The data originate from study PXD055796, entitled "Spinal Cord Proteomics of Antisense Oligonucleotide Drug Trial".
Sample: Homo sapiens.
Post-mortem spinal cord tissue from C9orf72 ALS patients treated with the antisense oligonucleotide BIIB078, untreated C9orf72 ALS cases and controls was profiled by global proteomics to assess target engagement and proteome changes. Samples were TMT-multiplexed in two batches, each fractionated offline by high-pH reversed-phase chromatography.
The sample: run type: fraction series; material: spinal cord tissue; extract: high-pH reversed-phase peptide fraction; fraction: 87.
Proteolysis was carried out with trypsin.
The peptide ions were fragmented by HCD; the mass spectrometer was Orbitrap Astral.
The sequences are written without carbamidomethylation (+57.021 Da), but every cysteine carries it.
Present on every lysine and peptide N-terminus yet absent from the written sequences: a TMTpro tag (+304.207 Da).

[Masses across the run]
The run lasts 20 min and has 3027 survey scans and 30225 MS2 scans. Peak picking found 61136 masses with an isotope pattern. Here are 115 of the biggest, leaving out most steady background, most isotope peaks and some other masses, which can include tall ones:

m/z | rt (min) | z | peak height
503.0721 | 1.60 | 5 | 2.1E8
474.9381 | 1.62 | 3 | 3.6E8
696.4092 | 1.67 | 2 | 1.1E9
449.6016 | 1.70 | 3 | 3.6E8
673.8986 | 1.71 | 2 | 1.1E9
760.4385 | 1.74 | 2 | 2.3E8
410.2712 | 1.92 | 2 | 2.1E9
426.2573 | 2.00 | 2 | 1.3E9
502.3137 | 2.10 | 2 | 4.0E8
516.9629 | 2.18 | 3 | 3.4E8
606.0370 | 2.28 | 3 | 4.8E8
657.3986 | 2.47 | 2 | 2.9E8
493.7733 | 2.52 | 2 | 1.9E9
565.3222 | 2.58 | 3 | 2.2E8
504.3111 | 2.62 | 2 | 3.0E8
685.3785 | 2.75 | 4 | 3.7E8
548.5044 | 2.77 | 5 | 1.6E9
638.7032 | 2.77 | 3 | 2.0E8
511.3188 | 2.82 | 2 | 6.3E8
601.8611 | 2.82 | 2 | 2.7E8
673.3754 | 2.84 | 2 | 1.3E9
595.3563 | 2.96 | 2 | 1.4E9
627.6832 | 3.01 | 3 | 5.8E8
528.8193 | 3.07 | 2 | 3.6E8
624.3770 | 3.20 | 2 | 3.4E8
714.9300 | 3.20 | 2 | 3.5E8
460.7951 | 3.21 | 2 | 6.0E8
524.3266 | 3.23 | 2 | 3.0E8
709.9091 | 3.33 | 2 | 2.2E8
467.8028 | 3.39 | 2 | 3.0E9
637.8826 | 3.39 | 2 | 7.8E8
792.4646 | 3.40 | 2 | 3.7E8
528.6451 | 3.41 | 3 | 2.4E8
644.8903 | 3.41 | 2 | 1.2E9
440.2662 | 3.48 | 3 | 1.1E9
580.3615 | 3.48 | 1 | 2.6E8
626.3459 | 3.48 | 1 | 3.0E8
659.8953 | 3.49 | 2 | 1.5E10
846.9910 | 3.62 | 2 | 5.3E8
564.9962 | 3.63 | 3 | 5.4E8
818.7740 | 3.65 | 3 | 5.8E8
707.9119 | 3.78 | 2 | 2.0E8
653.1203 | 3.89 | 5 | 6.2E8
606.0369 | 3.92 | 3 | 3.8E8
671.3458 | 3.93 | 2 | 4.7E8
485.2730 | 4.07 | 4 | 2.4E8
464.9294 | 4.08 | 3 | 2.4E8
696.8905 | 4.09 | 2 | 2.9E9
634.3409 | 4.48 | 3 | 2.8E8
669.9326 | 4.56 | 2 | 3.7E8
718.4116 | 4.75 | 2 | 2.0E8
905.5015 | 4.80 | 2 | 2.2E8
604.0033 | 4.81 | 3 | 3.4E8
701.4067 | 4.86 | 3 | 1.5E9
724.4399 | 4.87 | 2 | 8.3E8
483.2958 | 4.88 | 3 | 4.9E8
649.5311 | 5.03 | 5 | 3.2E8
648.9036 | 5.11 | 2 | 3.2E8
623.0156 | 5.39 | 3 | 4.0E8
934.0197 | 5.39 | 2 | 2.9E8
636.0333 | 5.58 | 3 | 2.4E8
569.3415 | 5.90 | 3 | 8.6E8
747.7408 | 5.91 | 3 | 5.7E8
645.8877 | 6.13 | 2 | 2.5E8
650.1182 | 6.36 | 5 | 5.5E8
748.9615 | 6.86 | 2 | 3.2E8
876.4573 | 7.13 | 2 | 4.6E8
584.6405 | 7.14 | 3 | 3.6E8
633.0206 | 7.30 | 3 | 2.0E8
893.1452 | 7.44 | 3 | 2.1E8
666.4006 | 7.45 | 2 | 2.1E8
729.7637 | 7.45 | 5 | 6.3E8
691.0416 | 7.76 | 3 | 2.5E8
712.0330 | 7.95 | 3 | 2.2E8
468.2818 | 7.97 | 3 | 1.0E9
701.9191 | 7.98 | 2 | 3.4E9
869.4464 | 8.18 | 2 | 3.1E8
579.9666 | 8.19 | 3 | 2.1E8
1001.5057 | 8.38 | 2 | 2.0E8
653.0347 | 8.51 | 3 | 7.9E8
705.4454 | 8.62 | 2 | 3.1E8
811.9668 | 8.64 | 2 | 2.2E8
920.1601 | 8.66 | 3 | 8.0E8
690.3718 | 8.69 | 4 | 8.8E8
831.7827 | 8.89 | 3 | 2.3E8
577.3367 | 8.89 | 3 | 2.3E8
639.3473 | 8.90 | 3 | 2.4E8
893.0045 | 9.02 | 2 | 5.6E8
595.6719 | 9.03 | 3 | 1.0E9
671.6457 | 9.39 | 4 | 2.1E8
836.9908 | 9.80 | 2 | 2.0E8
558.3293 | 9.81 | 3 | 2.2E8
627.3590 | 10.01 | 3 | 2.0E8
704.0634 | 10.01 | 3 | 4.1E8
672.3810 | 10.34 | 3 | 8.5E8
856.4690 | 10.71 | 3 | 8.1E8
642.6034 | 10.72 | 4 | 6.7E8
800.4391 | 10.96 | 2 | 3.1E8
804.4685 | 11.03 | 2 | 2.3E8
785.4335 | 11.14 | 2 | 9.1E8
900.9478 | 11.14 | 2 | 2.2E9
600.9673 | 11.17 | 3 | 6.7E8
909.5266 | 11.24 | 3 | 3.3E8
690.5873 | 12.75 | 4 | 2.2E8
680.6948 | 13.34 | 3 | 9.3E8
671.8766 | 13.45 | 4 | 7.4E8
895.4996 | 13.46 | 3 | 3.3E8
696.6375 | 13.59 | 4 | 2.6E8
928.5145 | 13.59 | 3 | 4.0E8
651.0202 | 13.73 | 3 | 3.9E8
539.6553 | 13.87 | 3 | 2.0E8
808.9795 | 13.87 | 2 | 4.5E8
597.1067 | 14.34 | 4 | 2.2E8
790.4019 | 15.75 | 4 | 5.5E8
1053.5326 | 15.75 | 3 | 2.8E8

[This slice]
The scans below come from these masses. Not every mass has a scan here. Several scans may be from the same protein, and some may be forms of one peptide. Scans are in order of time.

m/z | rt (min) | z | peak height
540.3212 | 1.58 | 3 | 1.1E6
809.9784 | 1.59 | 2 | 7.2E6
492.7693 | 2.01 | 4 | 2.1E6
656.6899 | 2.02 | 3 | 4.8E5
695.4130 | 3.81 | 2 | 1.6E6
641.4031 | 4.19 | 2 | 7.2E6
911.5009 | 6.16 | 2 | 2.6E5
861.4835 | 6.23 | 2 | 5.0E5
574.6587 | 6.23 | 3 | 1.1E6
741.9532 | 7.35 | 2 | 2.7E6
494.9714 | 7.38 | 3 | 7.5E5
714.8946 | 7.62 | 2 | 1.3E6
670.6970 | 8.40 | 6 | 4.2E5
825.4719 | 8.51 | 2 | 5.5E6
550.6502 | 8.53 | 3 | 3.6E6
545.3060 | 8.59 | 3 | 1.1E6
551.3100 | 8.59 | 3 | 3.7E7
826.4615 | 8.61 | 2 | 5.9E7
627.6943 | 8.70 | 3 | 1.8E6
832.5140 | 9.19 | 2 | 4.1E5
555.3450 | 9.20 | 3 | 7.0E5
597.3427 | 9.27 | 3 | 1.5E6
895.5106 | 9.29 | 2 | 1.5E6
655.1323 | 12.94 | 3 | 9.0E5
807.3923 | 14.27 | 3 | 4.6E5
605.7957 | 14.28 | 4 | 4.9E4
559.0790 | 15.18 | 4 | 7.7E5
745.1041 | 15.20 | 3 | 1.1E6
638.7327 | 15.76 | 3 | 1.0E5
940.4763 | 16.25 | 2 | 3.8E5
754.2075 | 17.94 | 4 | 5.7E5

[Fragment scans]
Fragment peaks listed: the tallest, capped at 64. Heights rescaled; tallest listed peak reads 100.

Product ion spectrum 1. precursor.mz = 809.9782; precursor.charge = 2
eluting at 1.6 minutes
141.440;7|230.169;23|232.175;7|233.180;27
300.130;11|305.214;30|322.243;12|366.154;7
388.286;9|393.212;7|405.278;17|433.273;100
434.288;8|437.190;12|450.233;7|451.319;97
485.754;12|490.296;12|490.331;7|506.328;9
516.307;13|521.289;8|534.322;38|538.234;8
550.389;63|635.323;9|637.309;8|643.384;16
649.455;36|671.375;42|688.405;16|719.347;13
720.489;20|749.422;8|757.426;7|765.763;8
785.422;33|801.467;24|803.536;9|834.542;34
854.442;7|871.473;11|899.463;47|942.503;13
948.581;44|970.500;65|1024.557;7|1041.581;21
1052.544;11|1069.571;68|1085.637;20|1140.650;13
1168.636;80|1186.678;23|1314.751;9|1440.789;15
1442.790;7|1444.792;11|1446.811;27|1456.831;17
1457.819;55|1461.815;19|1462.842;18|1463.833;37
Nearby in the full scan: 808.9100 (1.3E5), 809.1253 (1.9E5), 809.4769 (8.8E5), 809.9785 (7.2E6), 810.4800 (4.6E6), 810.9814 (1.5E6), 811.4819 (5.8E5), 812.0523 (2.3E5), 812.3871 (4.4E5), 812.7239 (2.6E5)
Candidates, best first:
* QTHNNAVVK (prob. 0.99)
Peak annotations: 300.130 (internal NNA), 305.214 (intact tag), 366.154 (internal HNN), 393.212 (b4^2), 405.278 (a1), 433.273 (b1), 434.288 (y1-NH3), 437.190 (internal HNNA), 450.233 (b5^2), 451.319 (y1), 485.754 (b6^2), 506.328 (a2), 516.307 (b2-H2O), 534.322 (b2), 550.389 (y2), 643.384 (a3), 649.455 (y3), 671.375 (b3), 720.489 (y4), 757.426 (a4), 785.422 (b4), 801.467 (precursor-NH3^2), 834.542 (y5), 871.473 (a5), 899.463 (b5), 942.503 (a6), 948.581 (y6), 970.500 (b6), 1052.544 (b7-NH3), 1069.571 (b7), 1085.637 (y7), 1140.650 (a8), 1168.636 (b8), 1186.678 (y8)

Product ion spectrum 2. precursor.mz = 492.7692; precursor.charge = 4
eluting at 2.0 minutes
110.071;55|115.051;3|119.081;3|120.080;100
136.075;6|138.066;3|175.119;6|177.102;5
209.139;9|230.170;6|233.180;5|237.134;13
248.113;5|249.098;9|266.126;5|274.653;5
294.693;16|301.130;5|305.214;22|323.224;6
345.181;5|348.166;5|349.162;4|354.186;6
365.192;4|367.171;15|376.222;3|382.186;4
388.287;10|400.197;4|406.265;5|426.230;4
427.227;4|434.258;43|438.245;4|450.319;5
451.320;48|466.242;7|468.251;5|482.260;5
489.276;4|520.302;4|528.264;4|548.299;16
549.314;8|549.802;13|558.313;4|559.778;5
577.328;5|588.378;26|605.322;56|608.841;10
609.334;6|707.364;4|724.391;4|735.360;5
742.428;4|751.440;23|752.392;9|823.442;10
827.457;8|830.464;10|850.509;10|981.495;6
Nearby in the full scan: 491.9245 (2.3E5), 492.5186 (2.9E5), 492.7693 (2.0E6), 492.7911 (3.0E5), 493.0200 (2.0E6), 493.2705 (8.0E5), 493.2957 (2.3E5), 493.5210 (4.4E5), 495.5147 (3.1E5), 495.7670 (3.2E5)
Candidates, best first:
* ENGFTQHVYHK (prob. 0.99)
Peak annotations: 110.071 (immonium H), 120.080 (immonium F), 136.075 (immonium Y), 209.139 (internal HV-CO), 237.134 (internal HV), 266.126 (internal QH), 294.693 (y2^2), 301.130 (internal YH), 305.214 (intact tag), 349.162 (internal TQH-H2O), 365.192 (internal QHV), 367.171 (internal TQH), 376.222 (y3^2), 400.197 (internal HVY), 406.265 (a1), 434.258 (b1), 451.320 (y1), 466.242 (internal TQHV), 520.302 (a2), 548.299 (b2), 549.802 (y6-NH3^2), 558.313 (y6^2), 559.778 (b7^2), 577.328 (a3), 588.378 (y2), 605.322 (b3), 608.841 (y7^2), 724.391 (a4), 735.360 (b4-NH3), 751.440 (y3), 752.392 (b4), 850.509 (y4), 981.495 (b6)

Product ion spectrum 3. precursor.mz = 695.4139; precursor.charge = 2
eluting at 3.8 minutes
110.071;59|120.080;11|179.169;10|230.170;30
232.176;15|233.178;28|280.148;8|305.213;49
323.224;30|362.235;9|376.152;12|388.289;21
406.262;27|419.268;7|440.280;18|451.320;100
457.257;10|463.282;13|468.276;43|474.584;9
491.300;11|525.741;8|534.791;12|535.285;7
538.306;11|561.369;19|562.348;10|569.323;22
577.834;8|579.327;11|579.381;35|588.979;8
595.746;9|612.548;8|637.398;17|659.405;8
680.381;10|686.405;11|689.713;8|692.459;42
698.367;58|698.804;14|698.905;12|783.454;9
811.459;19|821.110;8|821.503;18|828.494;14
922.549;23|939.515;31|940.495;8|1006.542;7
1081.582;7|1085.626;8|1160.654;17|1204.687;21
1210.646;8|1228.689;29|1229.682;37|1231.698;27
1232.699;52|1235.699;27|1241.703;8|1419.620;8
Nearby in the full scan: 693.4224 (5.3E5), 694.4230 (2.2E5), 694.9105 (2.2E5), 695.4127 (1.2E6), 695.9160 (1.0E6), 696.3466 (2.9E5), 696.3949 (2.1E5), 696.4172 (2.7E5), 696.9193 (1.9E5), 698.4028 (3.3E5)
Candidates, best first: no confident match

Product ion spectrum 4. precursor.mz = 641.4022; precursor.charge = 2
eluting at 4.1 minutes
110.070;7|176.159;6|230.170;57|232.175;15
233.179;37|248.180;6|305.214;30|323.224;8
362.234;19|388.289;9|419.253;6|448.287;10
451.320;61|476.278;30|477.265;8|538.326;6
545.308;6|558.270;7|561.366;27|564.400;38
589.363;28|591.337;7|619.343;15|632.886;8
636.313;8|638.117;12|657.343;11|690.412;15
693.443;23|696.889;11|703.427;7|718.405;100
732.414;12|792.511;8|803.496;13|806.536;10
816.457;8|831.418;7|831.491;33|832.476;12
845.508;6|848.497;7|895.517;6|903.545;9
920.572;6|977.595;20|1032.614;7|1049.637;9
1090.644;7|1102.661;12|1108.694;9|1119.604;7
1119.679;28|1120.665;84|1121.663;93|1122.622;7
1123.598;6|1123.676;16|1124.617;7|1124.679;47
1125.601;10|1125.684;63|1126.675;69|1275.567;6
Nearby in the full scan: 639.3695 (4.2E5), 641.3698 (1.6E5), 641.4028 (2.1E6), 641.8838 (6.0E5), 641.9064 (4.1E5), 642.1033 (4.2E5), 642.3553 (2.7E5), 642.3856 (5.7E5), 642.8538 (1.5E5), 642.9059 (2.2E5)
Candidates, best first:
* GGGLELK (prob. 0.35)
* GGLGELK (prob. 0.35)
The peaks leave doubt about the order of one residue pair.
Peak annotations (top candidate): 305.214 (intact tag), 362.234 (b1), 419.253 (b2), 448.287 (a3), 451.320 (y1), 476.278 (b3), 561.366 (a4), 564.400 (y2), 589.363 (b4), 632.886 (precursor-NH3^2), 690.412 (a5), 693.443 (y3), 718.405 (b5), 803.496 (a6), 806.536 (y4), 831.491 (b6), 903.545 (y6-NH3), 920.572 (y6)

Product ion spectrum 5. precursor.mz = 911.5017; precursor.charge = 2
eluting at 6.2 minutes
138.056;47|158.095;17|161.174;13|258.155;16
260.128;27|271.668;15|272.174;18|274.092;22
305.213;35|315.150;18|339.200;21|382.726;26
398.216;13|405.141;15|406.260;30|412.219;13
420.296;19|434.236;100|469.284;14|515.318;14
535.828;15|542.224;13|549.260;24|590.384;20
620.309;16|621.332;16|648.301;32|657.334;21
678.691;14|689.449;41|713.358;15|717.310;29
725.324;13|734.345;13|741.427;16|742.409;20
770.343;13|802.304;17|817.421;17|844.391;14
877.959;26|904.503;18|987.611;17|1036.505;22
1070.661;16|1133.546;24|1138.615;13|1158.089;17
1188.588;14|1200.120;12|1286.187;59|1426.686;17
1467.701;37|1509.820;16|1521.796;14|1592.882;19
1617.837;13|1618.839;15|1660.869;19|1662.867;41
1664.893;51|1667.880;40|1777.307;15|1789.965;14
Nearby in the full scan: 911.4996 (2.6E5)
Candidates, best first:
* TLAVANITNADSATR (prob. 0.99)
Peak annotations: 158.095 (y1-NH3), 258.155 (y2-H2O), 305.213 (intact tag), 406.260 (b1), 434.236 (y4), 549.260 (y5), 590.384 (b3), 620.309 (y6), 689.449 (b4), 717.310 (y7-NH3), 734.345 (y7), 987.611 (b7), 1070.661 (b8-H2O), 1133.546 (y11)

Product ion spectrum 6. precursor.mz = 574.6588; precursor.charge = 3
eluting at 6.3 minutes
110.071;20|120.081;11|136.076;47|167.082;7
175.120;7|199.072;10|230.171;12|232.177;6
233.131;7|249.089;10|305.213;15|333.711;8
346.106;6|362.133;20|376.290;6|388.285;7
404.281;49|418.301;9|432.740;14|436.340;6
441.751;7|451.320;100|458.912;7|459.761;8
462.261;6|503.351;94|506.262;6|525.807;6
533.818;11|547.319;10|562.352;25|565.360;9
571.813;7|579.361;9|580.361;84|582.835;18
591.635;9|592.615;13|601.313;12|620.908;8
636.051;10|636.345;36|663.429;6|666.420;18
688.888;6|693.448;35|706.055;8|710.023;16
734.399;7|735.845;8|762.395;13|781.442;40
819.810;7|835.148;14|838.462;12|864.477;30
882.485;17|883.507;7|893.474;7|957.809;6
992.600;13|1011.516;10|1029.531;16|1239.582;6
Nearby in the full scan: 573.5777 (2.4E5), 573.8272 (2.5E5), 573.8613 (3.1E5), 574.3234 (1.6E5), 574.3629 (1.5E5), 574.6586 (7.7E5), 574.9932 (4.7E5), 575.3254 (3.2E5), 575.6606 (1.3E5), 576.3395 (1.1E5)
Candidates, best first:
* VVYDTM[Oxidation]IEK (prob. 0.99)
Peak annotations: 136.076 (immonium Y), 249.089 (internal TM[Oxidation]), 305.213 (intact tag), 376.290 (a1), 404.281 (b1), 451.320 (y1), 462.261 (y5-H2O^2), 503.351 (b2), 562.352 (y2-H2O), 580.361 (y2), 601.313 (y7-H2O^2), 666.420 (b3), 693.448 (y3), 781.442 (b4), 864.477 (b5-H2O), 882.485 (b5), 1011.516 (b6-H2O), 1029.531 (b6)

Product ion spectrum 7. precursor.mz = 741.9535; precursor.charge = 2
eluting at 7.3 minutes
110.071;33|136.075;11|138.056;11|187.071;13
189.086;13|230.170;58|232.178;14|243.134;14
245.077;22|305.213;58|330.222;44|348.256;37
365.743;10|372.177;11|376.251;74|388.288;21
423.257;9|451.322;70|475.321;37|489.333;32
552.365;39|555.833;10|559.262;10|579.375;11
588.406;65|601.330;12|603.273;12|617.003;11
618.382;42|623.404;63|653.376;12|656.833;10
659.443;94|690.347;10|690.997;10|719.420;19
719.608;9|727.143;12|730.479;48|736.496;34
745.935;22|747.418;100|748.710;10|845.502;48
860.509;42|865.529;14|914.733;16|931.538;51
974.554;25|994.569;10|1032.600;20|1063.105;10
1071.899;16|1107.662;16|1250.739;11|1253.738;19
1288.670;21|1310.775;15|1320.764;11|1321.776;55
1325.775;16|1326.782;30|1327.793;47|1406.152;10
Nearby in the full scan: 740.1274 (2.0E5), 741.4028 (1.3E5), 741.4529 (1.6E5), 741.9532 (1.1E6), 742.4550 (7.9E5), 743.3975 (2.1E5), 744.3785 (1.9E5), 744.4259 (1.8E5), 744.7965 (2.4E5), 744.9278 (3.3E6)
Candidates, best first:
* ALEELATK (prob. 0.99)
Peak annotations: 305.213 (intact tag), 348.256 (a1), 372.177 (internal LEE), 376.251 (b1), 451.322 (y1), 489.333 (b2), 552.365 (y2), 618.382 (b3), 623.404 (y3), 719.420 (a4), 736.496 (y4), 747.418 (b4), 860.509 (b5), 865.529 (y5), 931.538 (b6), 994.569 (y6), 1032.600 (b7), 1107.662 (y7)

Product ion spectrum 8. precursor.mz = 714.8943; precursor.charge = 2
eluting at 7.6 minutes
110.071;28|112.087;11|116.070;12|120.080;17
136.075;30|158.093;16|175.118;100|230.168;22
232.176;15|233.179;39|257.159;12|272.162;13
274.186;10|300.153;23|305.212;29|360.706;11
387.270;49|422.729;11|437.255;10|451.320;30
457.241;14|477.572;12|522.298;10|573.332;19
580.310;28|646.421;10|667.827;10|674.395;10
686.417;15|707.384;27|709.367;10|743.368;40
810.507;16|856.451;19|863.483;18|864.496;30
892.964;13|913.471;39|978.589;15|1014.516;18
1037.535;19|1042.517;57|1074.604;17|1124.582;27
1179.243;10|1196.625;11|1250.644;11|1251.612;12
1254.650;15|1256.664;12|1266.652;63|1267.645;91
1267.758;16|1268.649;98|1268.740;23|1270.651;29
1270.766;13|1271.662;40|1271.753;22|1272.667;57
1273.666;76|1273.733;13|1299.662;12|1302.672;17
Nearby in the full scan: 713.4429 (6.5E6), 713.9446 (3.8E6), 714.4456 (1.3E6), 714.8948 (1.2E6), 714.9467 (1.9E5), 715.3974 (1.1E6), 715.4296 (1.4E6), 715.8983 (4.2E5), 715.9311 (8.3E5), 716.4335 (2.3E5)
Candidates, best first:
* SGMYLGELVR (prob. 0.50)
* SGMYLGEIVR (prob. 0.50)
Leucine and isoleucine cannot be told apart here.
Peak annotations (top candidate): 112.087 (immonium R-NH3), 136.075 (immonium Y), 158.093 (y1-NH3), 175.118 (y1), 257.159 (y2-NH3), 274.186 (y2), 300.153 (internal LGE), 305.212 (intact tag), 387.270 (y3), 573.332 (y5), 580.310 (b3), 686.417 (y6), 743.368 (b4), 856.451 (b5), 913.471 (b6), 1014.516 (a7), 1037.535 (y9), 1042.517 (b7)

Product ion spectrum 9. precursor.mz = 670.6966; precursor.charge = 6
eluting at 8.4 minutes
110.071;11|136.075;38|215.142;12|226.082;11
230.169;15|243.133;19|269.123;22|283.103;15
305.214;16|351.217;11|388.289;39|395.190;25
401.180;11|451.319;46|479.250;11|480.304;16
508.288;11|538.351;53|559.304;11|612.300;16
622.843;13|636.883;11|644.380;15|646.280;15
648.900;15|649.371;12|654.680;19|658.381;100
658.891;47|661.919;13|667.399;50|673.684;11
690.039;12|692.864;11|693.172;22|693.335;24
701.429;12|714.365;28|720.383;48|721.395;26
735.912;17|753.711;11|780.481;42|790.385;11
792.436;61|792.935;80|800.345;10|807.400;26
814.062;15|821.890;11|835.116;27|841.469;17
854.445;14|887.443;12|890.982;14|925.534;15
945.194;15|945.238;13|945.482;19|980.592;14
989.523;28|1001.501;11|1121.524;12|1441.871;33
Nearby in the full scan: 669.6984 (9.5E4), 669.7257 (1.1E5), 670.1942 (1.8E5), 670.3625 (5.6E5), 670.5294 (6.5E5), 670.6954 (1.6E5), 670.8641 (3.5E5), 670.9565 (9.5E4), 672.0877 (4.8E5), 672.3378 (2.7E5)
Candidates, best first:
* TGQEYKPGNPPAEIGQNISSNSSASILESK isolated at M+3 (prob. 0.90)
Peak annotations: 136.075 (immonium Y), 269.123 (internal PGN), 305.214 (intact tag), 395.190 (internal PPAE), 451.319 (y1), 538.351 (y2), 658.381 (b6^2), 667.399 (y3), 701.429 (internal KPGN), 720.383 (b4), 780.481 (y4), 792.436 (b9^2), 792.935 (b9^2 isotope), 980.592 (y6), 989.523 (b13^2)

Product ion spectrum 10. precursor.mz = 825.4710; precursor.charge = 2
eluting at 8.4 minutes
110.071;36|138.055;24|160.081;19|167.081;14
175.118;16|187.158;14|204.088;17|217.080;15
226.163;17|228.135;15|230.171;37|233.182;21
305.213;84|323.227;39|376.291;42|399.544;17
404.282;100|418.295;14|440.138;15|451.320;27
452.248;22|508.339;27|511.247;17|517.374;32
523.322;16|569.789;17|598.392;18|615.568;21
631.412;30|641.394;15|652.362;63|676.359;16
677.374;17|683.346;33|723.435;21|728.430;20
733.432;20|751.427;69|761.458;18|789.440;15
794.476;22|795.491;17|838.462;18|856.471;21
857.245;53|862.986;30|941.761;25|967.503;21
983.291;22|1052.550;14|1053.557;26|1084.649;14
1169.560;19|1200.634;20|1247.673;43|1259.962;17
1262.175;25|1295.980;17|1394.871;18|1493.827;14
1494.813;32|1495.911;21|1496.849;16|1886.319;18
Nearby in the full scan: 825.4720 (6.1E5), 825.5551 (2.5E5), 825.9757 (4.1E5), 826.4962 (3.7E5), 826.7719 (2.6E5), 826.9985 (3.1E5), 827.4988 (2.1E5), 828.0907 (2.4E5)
Candidates, best first:
* VINYEEFK (prob. 0.99)
Peak annotations: 305.213 (intact tag), 376.291 (a1), 404.282 (b1), 451.320 (y1), 517.374 (b2), 598.392 (y2), 631.412 (b3), 794.476 (b4), 838.462 (y4-H2O), 856.471 (y4), 1052.550 (b6)

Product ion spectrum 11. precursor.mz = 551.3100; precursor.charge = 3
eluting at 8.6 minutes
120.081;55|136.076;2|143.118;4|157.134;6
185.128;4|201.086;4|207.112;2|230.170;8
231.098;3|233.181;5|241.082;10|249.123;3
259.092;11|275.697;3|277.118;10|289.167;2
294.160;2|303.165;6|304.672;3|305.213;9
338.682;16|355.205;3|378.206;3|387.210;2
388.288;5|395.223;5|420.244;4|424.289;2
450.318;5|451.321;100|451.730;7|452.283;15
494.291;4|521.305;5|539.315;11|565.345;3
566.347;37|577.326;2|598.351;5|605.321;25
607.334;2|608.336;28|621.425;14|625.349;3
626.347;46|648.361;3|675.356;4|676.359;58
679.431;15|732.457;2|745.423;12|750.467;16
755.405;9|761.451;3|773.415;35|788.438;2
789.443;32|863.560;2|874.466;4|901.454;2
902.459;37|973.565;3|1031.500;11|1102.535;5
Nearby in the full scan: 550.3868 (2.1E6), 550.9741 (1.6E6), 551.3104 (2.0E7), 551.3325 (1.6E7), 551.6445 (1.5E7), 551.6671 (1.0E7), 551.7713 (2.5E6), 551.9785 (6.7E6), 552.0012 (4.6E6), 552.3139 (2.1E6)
Candidates, best first:
* FSSFEEAVK (prob. 0.99)
Peak annotations: 120.081 (immonium F), 201.086 (internal EA), 231.098 (internal EE-CO), 241.082 (internal EE-H2O), 249.123 (internal FE-CO), 259.092 (internal EE), 275.697 (y2^2), 277.118 (internal FE), 305.213 (intact tag), 424.289 (a1), 451.321 (y1), 452.283 (b1), 521.305 (b2-H2O), 539.315 (b2), 598.351 (a3), 608.336 (b3-H2O), 621.425 (y3), 626.347 (b3), 732.457 (y4-H2O), 745.423 (a4), 750.467 (y4), 755.405 (b4-H2O), 773.415 (b4), 874.466 (a5), 902.459 (b5), 1031.500 (b6), 1102.535 (b7)

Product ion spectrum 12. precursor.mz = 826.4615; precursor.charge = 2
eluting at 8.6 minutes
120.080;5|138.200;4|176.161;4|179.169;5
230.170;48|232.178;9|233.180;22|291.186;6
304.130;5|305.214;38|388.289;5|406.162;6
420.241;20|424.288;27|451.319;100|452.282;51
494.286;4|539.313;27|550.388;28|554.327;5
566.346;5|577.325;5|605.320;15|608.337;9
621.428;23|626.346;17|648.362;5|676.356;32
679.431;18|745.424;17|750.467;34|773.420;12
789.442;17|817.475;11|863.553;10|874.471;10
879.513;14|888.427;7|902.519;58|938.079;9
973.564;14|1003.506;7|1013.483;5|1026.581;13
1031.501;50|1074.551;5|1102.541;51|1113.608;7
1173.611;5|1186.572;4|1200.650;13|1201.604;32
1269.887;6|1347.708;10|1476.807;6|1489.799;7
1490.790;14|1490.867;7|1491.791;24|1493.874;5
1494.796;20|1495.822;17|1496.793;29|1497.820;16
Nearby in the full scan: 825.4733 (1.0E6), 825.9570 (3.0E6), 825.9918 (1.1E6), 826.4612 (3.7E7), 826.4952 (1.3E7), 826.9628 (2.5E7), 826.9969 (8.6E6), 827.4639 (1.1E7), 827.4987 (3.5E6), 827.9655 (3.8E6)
Same neutral mass as scan 11, in a different charge state and at about the same time. Recurring here: that scan's b2, b3, b4, b6, b7, y1, y3 and y4.
Candidates, best first:
* FSSFEEAVK (prob. 0.99)
Peak annotations: 120.080 (immonium F), 305.214 (intact tag), 406.162 (internal FEE), 424.288 (a1), 451.319 (y1), 452.282 (b1), 539.313 (b2), 550.388 (y2), 608.337 (b3-H2O), 621.428 (y3), 626.346 (b3), 745.424 (a4), 750.467 (y4), 773.420 (b4), 879.513 (y5), 1003.506 (a6), 1013.483 (b6-H2O), 1026.581 (y6), 1031.501 (b6), 1102.541 (b7), 1113.608 (y7), 1173.611 (a8), 1200.650 (y8), 1201.604 (b8)

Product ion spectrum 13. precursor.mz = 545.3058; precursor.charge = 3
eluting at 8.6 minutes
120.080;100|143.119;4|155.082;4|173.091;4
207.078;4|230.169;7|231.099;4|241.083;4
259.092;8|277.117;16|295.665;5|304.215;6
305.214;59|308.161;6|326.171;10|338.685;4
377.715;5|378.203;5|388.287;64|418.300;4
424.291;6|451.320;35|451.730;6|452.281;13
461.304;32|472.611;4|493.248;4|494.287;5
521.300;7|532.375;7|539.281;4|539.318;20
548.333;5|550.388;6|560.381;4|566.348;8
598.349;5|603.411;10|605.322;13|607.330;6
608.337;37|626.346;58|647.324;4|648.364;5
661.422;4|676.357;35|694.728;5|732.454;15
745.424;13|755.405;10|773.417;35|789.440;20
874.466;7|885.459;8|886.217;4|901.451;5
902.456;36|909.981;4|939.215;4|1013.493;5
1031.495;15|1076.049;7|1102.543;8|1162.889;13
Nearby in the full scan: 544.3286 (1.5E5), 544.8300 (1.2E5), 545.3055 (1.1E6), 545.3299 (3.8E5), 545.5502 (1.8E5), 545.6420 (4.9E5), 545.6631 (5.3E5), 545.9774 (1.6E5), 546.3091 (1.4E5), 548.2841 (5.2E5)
Candidates, best first: no confident match

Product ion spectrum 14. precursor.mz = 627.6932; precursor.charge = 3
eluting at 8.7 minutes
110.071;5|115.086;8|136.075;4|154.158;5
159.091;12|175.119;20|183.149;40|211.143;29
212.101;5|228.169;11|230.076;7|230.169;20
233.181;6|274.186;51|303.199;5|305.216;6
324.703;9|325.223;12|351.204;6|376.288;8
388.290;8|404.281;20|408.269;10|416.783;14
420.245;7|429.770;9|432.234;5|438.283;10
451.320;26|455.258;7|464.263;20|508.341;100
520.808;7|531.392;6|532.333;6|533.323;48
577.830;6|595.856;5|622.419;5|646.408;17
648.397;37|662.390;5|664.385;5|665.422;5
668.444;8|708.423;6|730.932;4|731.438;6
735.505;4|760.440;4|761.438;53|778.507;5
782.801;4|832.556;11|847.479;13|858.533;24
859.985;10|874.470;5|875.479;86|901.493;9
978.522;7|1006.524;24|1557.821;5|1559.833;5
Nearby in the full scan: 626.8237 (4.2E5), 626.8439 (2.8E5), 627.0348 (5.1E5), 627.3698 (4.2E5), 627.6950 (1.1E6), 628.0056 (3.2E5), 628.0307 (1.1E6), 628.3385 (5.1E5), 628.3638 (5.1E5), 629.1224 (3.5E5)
Candidates, best first:
* VELDNMPLR[Deamidated]GK (prob. 0.90)
Peak annotations: 183.149 (internal PL-CO), 211.143 (internal PL), 230.076 (internal DN), 305.216 (intact tag), 324.703 (y3-NH3^2), 376.288 (a1), 404.281 (b1), 429.770 (y5-NH3^2), 438.283 (y5^2), 451.320 (y1), 508.341 (y2), 533.323 (b2), 646.408 (b3), 648.397 (y3-NH3), 665.422 (y3), 761.438 (b4), 778.507 (y4), 847.479 (a5), 858.533 (y5-NH3), 875.479 (b5), 978.522 (a6), 1006.524 (b6)

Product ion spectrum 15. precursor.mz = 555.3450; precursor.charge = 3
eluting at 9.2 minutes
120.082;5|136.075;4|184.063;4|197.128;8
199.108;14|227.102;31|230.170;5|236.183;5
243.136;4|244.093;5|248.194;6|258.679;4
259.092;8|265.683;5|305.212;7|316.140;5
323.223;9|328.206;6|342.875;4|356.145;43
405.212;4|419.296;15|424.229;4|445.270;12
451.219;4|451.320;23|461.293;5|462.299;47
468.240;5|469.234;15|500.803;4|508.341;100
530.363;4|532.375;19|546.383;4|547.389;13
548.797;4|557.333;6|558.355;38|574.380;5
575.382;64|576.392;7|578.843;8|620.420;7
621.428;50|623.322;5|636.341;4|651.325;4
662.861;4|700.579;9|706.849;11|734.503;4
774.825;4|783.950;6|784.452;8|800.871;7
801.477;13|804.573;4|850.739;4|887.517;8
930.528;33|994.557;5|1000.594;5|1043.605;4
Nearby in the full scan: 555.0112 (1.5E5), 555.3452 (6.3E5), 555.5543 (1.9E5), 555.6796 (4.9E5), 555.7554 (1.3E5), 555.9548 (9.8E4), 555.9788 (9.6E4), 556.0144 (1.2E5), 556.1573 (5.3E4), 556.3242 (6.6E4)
Candidates, best first:
* R[Deamidated]IPEEILGK (prob. 0.90)
Peak annotations: 199.108 (internal PE-CO), 227.102 (internal PE), 259.092 (internal EE), 305.212 (intact tag), 328.206 (b3-NH3^2), 356.145 (internal PEE), 451.320 (y1), 462.299 (b1), 508.341 (y2), 547.389 (a2), 558.355 (b2-NH3), 575.382 (b2), 578.843 (b7^2), 621.428 (y3), 734.503 (y4), 784.452 (b4-NH3), 801.477 (b4), 930.528 (b5), 1043.605 (b6)

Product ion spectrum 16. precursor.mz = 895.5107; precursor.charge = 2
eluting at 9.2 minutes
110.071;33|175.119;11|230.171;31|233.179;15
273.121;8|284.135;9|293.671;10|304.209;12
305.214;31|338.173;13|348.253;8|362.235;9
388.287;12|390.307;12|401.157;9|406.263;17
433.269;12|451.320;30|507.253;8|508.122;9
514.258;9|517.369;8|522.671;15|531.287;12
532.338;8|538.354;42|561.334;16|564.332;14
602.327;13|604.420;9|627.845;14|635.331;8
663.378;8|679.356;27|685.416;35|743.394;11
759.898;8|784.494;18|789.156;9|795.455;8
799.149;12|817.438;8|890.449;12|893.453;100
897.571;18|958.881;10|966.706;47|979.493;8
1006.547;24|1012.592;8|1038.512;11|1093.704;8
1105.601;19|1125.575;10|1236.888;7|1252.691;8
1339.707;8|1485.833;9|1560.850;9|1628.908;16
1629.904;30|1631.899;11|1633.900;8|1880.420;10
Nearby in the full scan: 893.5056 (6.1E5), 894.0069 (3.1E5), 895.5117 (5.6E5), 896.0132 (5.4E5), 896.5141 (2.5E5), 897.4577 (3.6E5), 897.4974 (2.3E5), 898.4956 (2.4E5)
Candidates, best first:
* TGTDVDIVFSK (prob. 0.99)
Peak annotations: 305.214 (intact tag), 406.263 (b1), 451.320 (y1), 538.354 (y2), 564.332 (b3), 679.356 (b4), 685.416 (y3), 784.494 (y4), 893.453 (b6), 897.571 (y5), 1006.547 (b7), 1012.592 (y6), 1105.601 (b8), 1252.691 (b9), 1339.707 (b10)

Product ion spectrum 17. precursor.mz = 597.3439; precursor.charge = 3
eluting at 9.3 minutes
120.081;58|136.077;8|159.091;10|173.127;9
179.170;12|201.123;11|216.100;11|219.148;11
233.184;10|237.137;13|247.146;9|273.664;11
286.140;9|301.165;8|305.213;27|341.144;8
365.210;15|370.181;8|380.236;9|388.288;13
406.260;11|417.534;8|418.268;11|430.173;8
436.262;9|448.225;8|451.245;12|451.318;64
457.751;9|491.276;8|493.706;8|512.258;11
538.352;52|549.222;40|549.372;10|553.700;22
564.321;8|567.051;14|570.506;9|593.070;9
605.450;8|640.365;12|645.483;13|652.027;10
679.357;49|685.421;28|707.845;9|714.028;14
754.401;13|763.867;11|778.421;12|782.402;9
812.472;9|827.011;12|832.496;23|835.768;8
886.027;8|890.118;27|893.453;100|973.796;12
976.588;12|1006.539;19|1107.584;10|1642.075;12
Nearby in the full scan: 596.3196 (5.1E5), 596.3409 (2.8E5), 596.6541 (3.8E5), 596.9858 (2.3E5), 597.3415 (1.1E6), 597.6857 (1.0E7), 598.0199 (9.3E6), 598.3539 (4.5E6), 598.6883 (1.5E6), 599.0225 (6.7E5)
The same neutral mass as scan 16, at another charge and at about the same time. The peaks in common include that scan's b1, b4, b6, b7, y1, y2 and y3.
Candidates, best first:
* TGTDVDIVFSK (prob. 0.99)
Peak annotations: 120.081 (immonium F), 305.213 (intact tag), 406.260 (b1), 451.318 (y1), 538.352 (y2), 679.357 (b4), 685.421 (y3), 778.421 (b5), 893.453 (b6), 1006.539 (b7)

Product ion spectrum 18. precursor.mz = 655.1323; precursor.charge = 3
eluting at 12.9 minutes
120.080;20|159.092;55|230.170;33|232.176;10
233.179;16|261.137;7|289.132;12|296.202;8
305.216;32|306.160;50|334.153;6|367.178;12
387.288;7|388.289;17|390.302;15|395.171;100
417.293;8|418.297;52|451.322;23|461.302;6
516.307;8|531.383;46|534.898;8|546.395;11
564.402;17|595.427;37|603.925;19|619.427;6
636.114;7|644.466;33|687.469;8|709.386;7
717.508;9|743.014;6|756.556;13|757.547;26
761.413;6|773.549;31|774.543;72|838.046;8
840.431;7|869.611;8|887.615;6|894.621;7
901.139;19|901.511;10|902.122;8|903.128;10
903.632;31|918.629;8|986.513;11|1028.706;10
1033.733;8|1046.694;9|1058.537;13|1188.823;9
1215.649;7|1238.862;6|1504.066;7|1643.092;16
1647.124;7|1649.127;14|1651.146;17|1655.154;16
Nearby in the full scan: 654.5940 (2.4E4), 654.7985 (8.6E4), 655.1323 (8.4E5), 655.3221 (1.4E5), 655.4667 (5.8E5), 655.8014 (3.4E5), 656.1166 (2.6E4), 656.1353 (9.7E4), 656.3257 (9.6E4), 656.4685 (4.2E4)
Candidates, best first:
* IILLKPIIK (prob. 0.99)
Peak annotations: 305.216 (intact tag), 390.302 (a1), 418.297 (b1), 451.322 (y1), 531.383 (b2), 546.395 (y2-H2O), 564.402 (y2), 595.427 (b5^2), 603.925 (y5^2), 644.466 (b3), 757.547 (b4), 773.549 (y8^2), 774.543 (y4)

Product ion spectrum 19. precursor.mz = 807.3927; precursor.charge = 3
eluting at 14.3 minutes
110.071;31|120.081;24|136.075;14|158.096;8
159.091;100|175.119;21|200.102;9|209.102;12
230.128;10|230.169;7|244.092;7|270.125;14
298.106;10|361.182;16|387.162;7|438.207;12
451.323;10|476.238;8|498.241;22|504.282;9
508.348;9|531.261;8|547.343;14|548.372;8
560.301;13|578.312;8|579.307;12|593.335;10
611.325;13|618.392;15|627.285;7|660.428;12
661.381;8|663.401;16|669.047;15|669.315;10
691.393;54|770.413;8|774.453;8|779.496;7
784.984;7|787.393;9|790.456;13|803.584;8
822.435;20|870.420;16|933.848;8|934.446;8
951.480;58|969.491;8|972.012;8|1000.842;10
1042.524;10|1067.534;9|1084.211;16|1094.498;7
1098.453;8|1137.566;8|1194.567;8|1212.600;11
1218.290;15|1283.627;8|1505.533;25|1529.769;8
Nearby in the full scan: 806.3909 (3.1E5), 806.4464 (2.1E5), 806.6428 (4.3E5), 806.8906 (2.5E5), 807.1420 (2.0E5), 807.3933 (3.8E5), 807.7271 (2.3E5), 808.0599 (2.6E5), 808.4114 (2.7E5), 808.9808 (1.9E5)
Candidates, best first:
* GESLMEWAENVMQIHADR (prob. 0.99)
Peak annotations: 110.071 (immonium H), 159.091 (immonium W), 175.119 (y1), 209.102 (internal HA), 244.092 (internal EN), 361.182 (y3), 476.238 (y8-H2O^2), 498.241 (y4), 560.301 (b3-H2O), 578.312 (b3), 611.325 (y5), 663.401 (a4), 691.393 (b4), 822.435 (b5), 870.420 (y7), 951.480 (b6), 969.491 (y8), 1137.566 (b7), 1194.567 (y10-H2O), 1212.600 (y10), 1283.627 (y11)

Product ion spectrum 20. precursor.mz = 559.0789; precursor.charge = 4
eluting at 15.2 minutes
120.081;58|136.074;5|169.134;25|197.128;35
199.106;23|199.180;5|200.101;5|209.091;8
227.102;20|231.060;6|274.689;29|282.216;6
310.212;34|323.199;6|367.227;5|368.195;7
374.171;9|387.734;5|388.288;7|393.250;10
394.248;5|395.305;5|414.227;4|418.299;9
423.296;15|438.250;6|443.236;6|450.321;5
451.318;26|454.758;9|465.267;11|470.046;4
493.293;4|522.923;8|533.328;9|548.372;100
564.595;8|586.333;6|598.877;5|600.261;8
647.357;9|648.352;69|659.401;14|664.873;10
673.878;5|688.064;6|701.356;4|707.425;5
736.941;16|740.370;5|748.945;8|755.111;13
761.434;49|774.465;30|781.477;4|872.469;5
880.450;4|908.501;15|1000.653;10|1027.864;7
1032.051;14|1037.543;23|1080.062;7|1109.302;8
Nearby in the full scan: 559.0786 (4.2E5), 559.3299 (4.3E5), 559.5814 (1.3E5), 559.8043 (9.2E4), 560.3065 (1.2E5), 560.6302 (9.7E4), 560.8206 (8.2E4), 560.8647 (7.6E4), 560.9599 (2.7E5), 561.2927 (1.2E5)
Candidates, best first:
* LDDIFEPVLIPEPK (prob. 0.99)
Peak annotations: 120.081 (immonium F), 169.134 (internal PV-CO), 197.128 (internal PV), 199.106 (internal EP-CO), 209.091 (internal EP-H2O), 227.102 (internal EP), 231.060 (internal DD), 274.689 (y2^2), 310.212 (internal PVL), 374.171 (internal FEP), 387.734 (y4^2), 418.299 (b1), 423.296 (internal PVLI), 451.318 (y1), 454.758 (y13^4), 533.328 (b2), 548.372 (y2), 598.877 (y8^2), 648.352 (b3), 659.401 (y3-H2O), 736.941 (y10^2), 761.434 (b4), 774.465 (y4), 908.501 (b5), 1037.543 (b6)

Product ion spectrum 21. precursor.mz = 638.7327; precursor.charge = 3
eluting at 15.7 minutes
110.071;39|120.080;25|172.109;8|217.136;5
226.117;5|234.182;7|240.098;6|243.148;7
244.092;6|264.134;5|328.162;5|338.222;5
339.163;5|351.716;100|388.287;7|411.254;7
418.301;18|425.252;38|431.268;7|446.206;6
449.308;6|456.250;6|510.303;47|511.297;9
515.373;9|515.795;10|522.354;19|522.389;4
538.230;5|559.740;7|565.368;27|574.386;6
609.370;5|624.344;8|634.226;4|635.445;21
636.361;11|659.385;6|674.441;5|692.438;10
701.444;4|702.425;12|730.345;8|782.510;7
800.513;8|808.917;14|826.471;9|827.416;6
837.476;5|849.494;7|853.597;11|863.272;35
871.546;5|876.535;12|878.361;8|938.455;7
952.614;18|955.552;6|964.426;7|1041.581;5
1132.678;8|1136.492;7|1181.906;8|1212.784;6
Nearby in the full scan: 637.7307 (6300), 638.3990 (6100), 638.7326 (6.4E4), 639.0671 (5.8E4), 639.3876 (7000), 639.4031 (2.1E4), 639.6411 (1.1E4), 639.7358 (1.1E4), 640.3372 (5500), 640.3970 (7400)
Candidates, best first:
* LFHFLGIFLAK (prob. 0.99)
Peak annotations: 110.071 (immonium H), 120.080 (immonium F), 351.716 (b3^2), 418.301 (b1), 425.252 (b4^2), 431.268 (internal FLGI), 510.303 (b6^2), 522.354 (y2), 565.368 (b2), 635.445 (y3), 674.441 (a3), 702.425 (b3), 782.510 (y4), 849.494 (b4), 952.614 (y6), 1132.678 (b7), 1212.784 (y8)

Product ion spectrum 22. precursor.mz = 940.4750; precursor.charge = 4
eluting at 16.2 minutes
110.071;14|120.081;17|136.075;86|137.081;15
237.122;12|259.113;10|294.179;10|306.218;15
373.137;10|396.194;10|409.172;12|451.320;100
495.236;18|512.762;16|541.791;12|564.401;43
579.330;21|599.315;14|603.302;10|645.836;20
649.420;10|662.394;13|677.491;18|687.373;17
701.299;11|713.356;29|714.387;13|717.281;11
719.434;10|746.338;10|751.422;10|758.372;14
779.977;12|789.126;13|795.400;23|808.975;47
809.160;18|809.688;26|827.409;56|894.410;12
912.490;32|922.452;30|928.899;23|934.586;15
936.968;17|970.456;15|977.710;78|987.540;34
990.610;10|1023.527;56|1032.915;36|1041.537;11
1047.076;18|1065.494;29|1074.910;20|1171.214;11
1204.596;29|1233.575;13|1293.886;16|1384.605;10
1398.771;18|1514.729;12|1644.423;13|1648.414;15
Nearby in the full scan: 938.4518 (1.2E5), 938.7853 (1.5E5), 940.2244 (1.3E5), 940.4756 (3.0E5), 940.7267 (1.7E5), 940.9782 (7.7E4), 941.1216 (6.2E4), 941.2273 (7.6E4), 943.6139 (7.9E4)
Candidates, best first:
* YMNNITYYFDNVSSTELYSVDQELLK isolated at M+1 (prob. 0.90)
Peak annotations: 120.081 (immonium F), 136.075 (immonium Y), 373.137 (internal DQE), 451.320 (y1), 564.401 (y2), 599.315 (b2), 677.491 (y3), 713.356 (b3), 827.409 (b4), 934.586 (y5), 1023.527 (b6-H2O), 1041.537 (b6), 1204.596 (b7), 1398.771 (y9), 1514.729 (b9)

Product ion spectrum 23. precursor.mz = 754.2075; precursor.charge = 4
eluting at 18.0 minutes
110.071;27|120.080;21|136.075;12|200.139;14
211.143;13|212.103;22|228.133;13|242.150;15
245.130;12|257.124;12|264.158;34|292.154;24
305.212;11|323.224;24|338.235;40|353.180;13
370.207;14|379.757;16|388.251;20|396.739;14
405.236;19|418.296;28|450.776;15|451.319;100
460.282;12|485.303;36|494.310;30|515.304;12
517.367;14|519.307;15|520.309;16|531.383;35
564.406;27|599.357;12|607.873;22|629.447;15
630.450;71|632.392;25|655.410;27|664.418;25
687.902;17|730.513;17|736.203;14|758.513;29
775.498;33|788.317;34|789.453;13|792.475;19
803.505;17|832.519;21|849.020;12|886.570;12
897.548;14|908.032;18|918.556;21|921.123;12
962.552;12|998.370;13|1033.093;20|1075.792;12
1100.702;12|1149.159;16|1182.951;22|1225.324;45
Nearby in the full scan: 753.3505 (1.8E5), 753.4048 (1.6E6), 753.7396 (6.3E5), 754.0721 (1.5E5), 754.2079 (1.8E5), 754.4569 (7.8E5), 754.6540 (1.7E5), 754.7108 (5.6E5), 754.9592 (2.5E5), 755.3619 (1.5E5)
Candidates, best first:
* ILVQQTLNILQQLAVAMGPNIK (prob. 0.90)
Peak annotations: 242.150 (internal AVA), 305.212 (intact tag), 370.207 (internal LQQ), 388.251 (y4^2), 418.296 (b1), 451.319 (y1), 531.383 (b2), 564.406 (y2), 630.450 (b3), 730.513 (a4), 758.513 (b4), 775.498 (y4), 832.519 (y5), 886.570 (b5), 1100.702 (b7)

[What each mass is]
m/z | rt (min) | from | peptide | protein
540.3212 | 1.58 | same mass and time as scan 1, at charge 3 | QTHNNAVVK | HK1
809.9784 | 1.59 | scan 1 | QTHNNAVVK | HK1
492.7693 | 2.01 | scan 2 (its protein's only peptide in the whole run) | ENGFTQHVYHK | LARP1 (rests on one peptide)
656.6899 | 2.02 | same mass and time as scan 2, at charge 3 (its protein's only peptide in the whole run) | ENGFTQHVYHK | LARP1 (rests on one peptide)
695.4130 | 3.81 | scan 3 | not assigned | -
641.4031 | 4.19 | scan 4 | GGGLELK (only a guess) | -
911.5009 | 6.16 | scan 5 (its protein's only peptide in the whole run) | TLAVANITNADSATR | STOM (rests on one peptide)
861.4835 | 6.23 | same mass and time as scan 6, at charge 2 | VVYDTM[Oxidation]IEK | PTPRZ1
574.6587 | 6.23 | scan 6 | VVYDTM[Oxidation]IEK | PTPRZ1
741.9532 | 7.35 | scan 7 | ALEELATK | TPPP3
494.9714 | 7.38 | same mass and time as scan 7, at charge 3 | ALEELATK | TPPP3
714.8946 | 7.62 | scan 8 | SGMYLGELVR (I or L uncertain) | HK1 (or a close relative)
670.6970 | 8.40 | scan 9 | TGQEYKPGNPPAEIGQNISSNSSASILESK isolated at M+3 | EPRS1
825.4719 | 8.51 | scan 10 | VINYEEFK | TPPP3
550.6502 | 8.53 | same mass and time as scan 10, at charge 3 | VINYEEFK | TPPP3
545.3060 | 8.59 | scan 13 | not assigned | -
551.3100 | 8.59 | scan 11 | FSSFEEAVK | PTPRZ1
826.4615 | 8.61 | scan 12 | FSSFEEAVK | PTPRZ1
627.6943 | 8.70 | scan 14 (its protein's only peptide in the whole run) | VELDNMPLR[Deamidated]GK | NONO (rests on one peptide)
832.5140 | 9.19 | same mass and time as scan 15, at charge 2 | R[Deamidated]IPEEILGK | MAP2K2
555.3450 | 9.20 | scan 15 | R[Deamidated]IPEEILGK | MAP2K2
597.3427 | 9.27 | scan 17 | TGTDVDIVFSK | TPPP3
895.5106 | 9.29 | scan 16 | TGTDVDIVFSK | TPPP3
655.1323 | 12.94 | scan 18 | IILLKPIIK | CKAP5
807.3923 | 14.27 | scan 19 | GESLMEWAENVMQIHADR | HECTD1
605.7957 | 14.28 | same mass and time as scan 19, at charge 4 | GESLMEWAENVMQIHADR | HECTD1
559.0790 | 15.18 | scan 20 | LDDIFEPVLIPEPK | CKAP5
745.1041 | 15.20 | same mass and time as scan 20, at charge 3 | LDDIFEPVLIPEPK | CKAP5
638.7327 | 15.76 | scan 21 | LFHFLGIFLAK | HECTD1
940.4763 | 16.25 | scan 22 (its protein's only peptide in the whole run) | YMNNITYYFDNVSSTELYSVDQELLK isolated at M+1 | LARP1 (rests on one peptide)
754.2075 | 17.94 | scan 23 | ILVQQTLNILQQLAVAMGPNIK | CKAP5

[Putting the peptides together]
- Scans 1 and 8: 2 peptides of Hexokinase-1 (HK1, P19367). These scans cover residues 298-307 and 502-510 of its 917 residues. 1 of the peptides could also come from a close relative.
- Scans 2 and 22: 2 peptides of La-related protein 1 (LARP1, Q6PKG0). These scans cover residues 379-404 and 882-892 of its 1096 residues.
- Scans 6, 11 and 12: 2 peptides of Receptor-type tyrosine-protein phosphatase zeta (PTPRZ1, P23471). These scans cover residues 163-171 and 337-345 of its 2315 residues.
- Scans 7, 10, 16 and 17: 3 peptides of Tubulin polymerization-promoting protein family member 3 (TPPP3, Q9BW30). These scans cover residues 51-61, 69-76 and 78-85 of its 176 residues.
- Scans 18, 20 and 23: 3 peptides of Cytoskeleton-associated protein 5 (CKAP5, Q14008). These scans cover residues 159-167, 915-936 and 1510-1523 of its 2032 residues.
- Scans 19 and 21: 2 peptides of E3 ubiquitin-protein ligase HECTD1 (HECTD1, Q9ULT8). These scans cover residues 2138-2155 and 2244-2254 of its 2610 residues.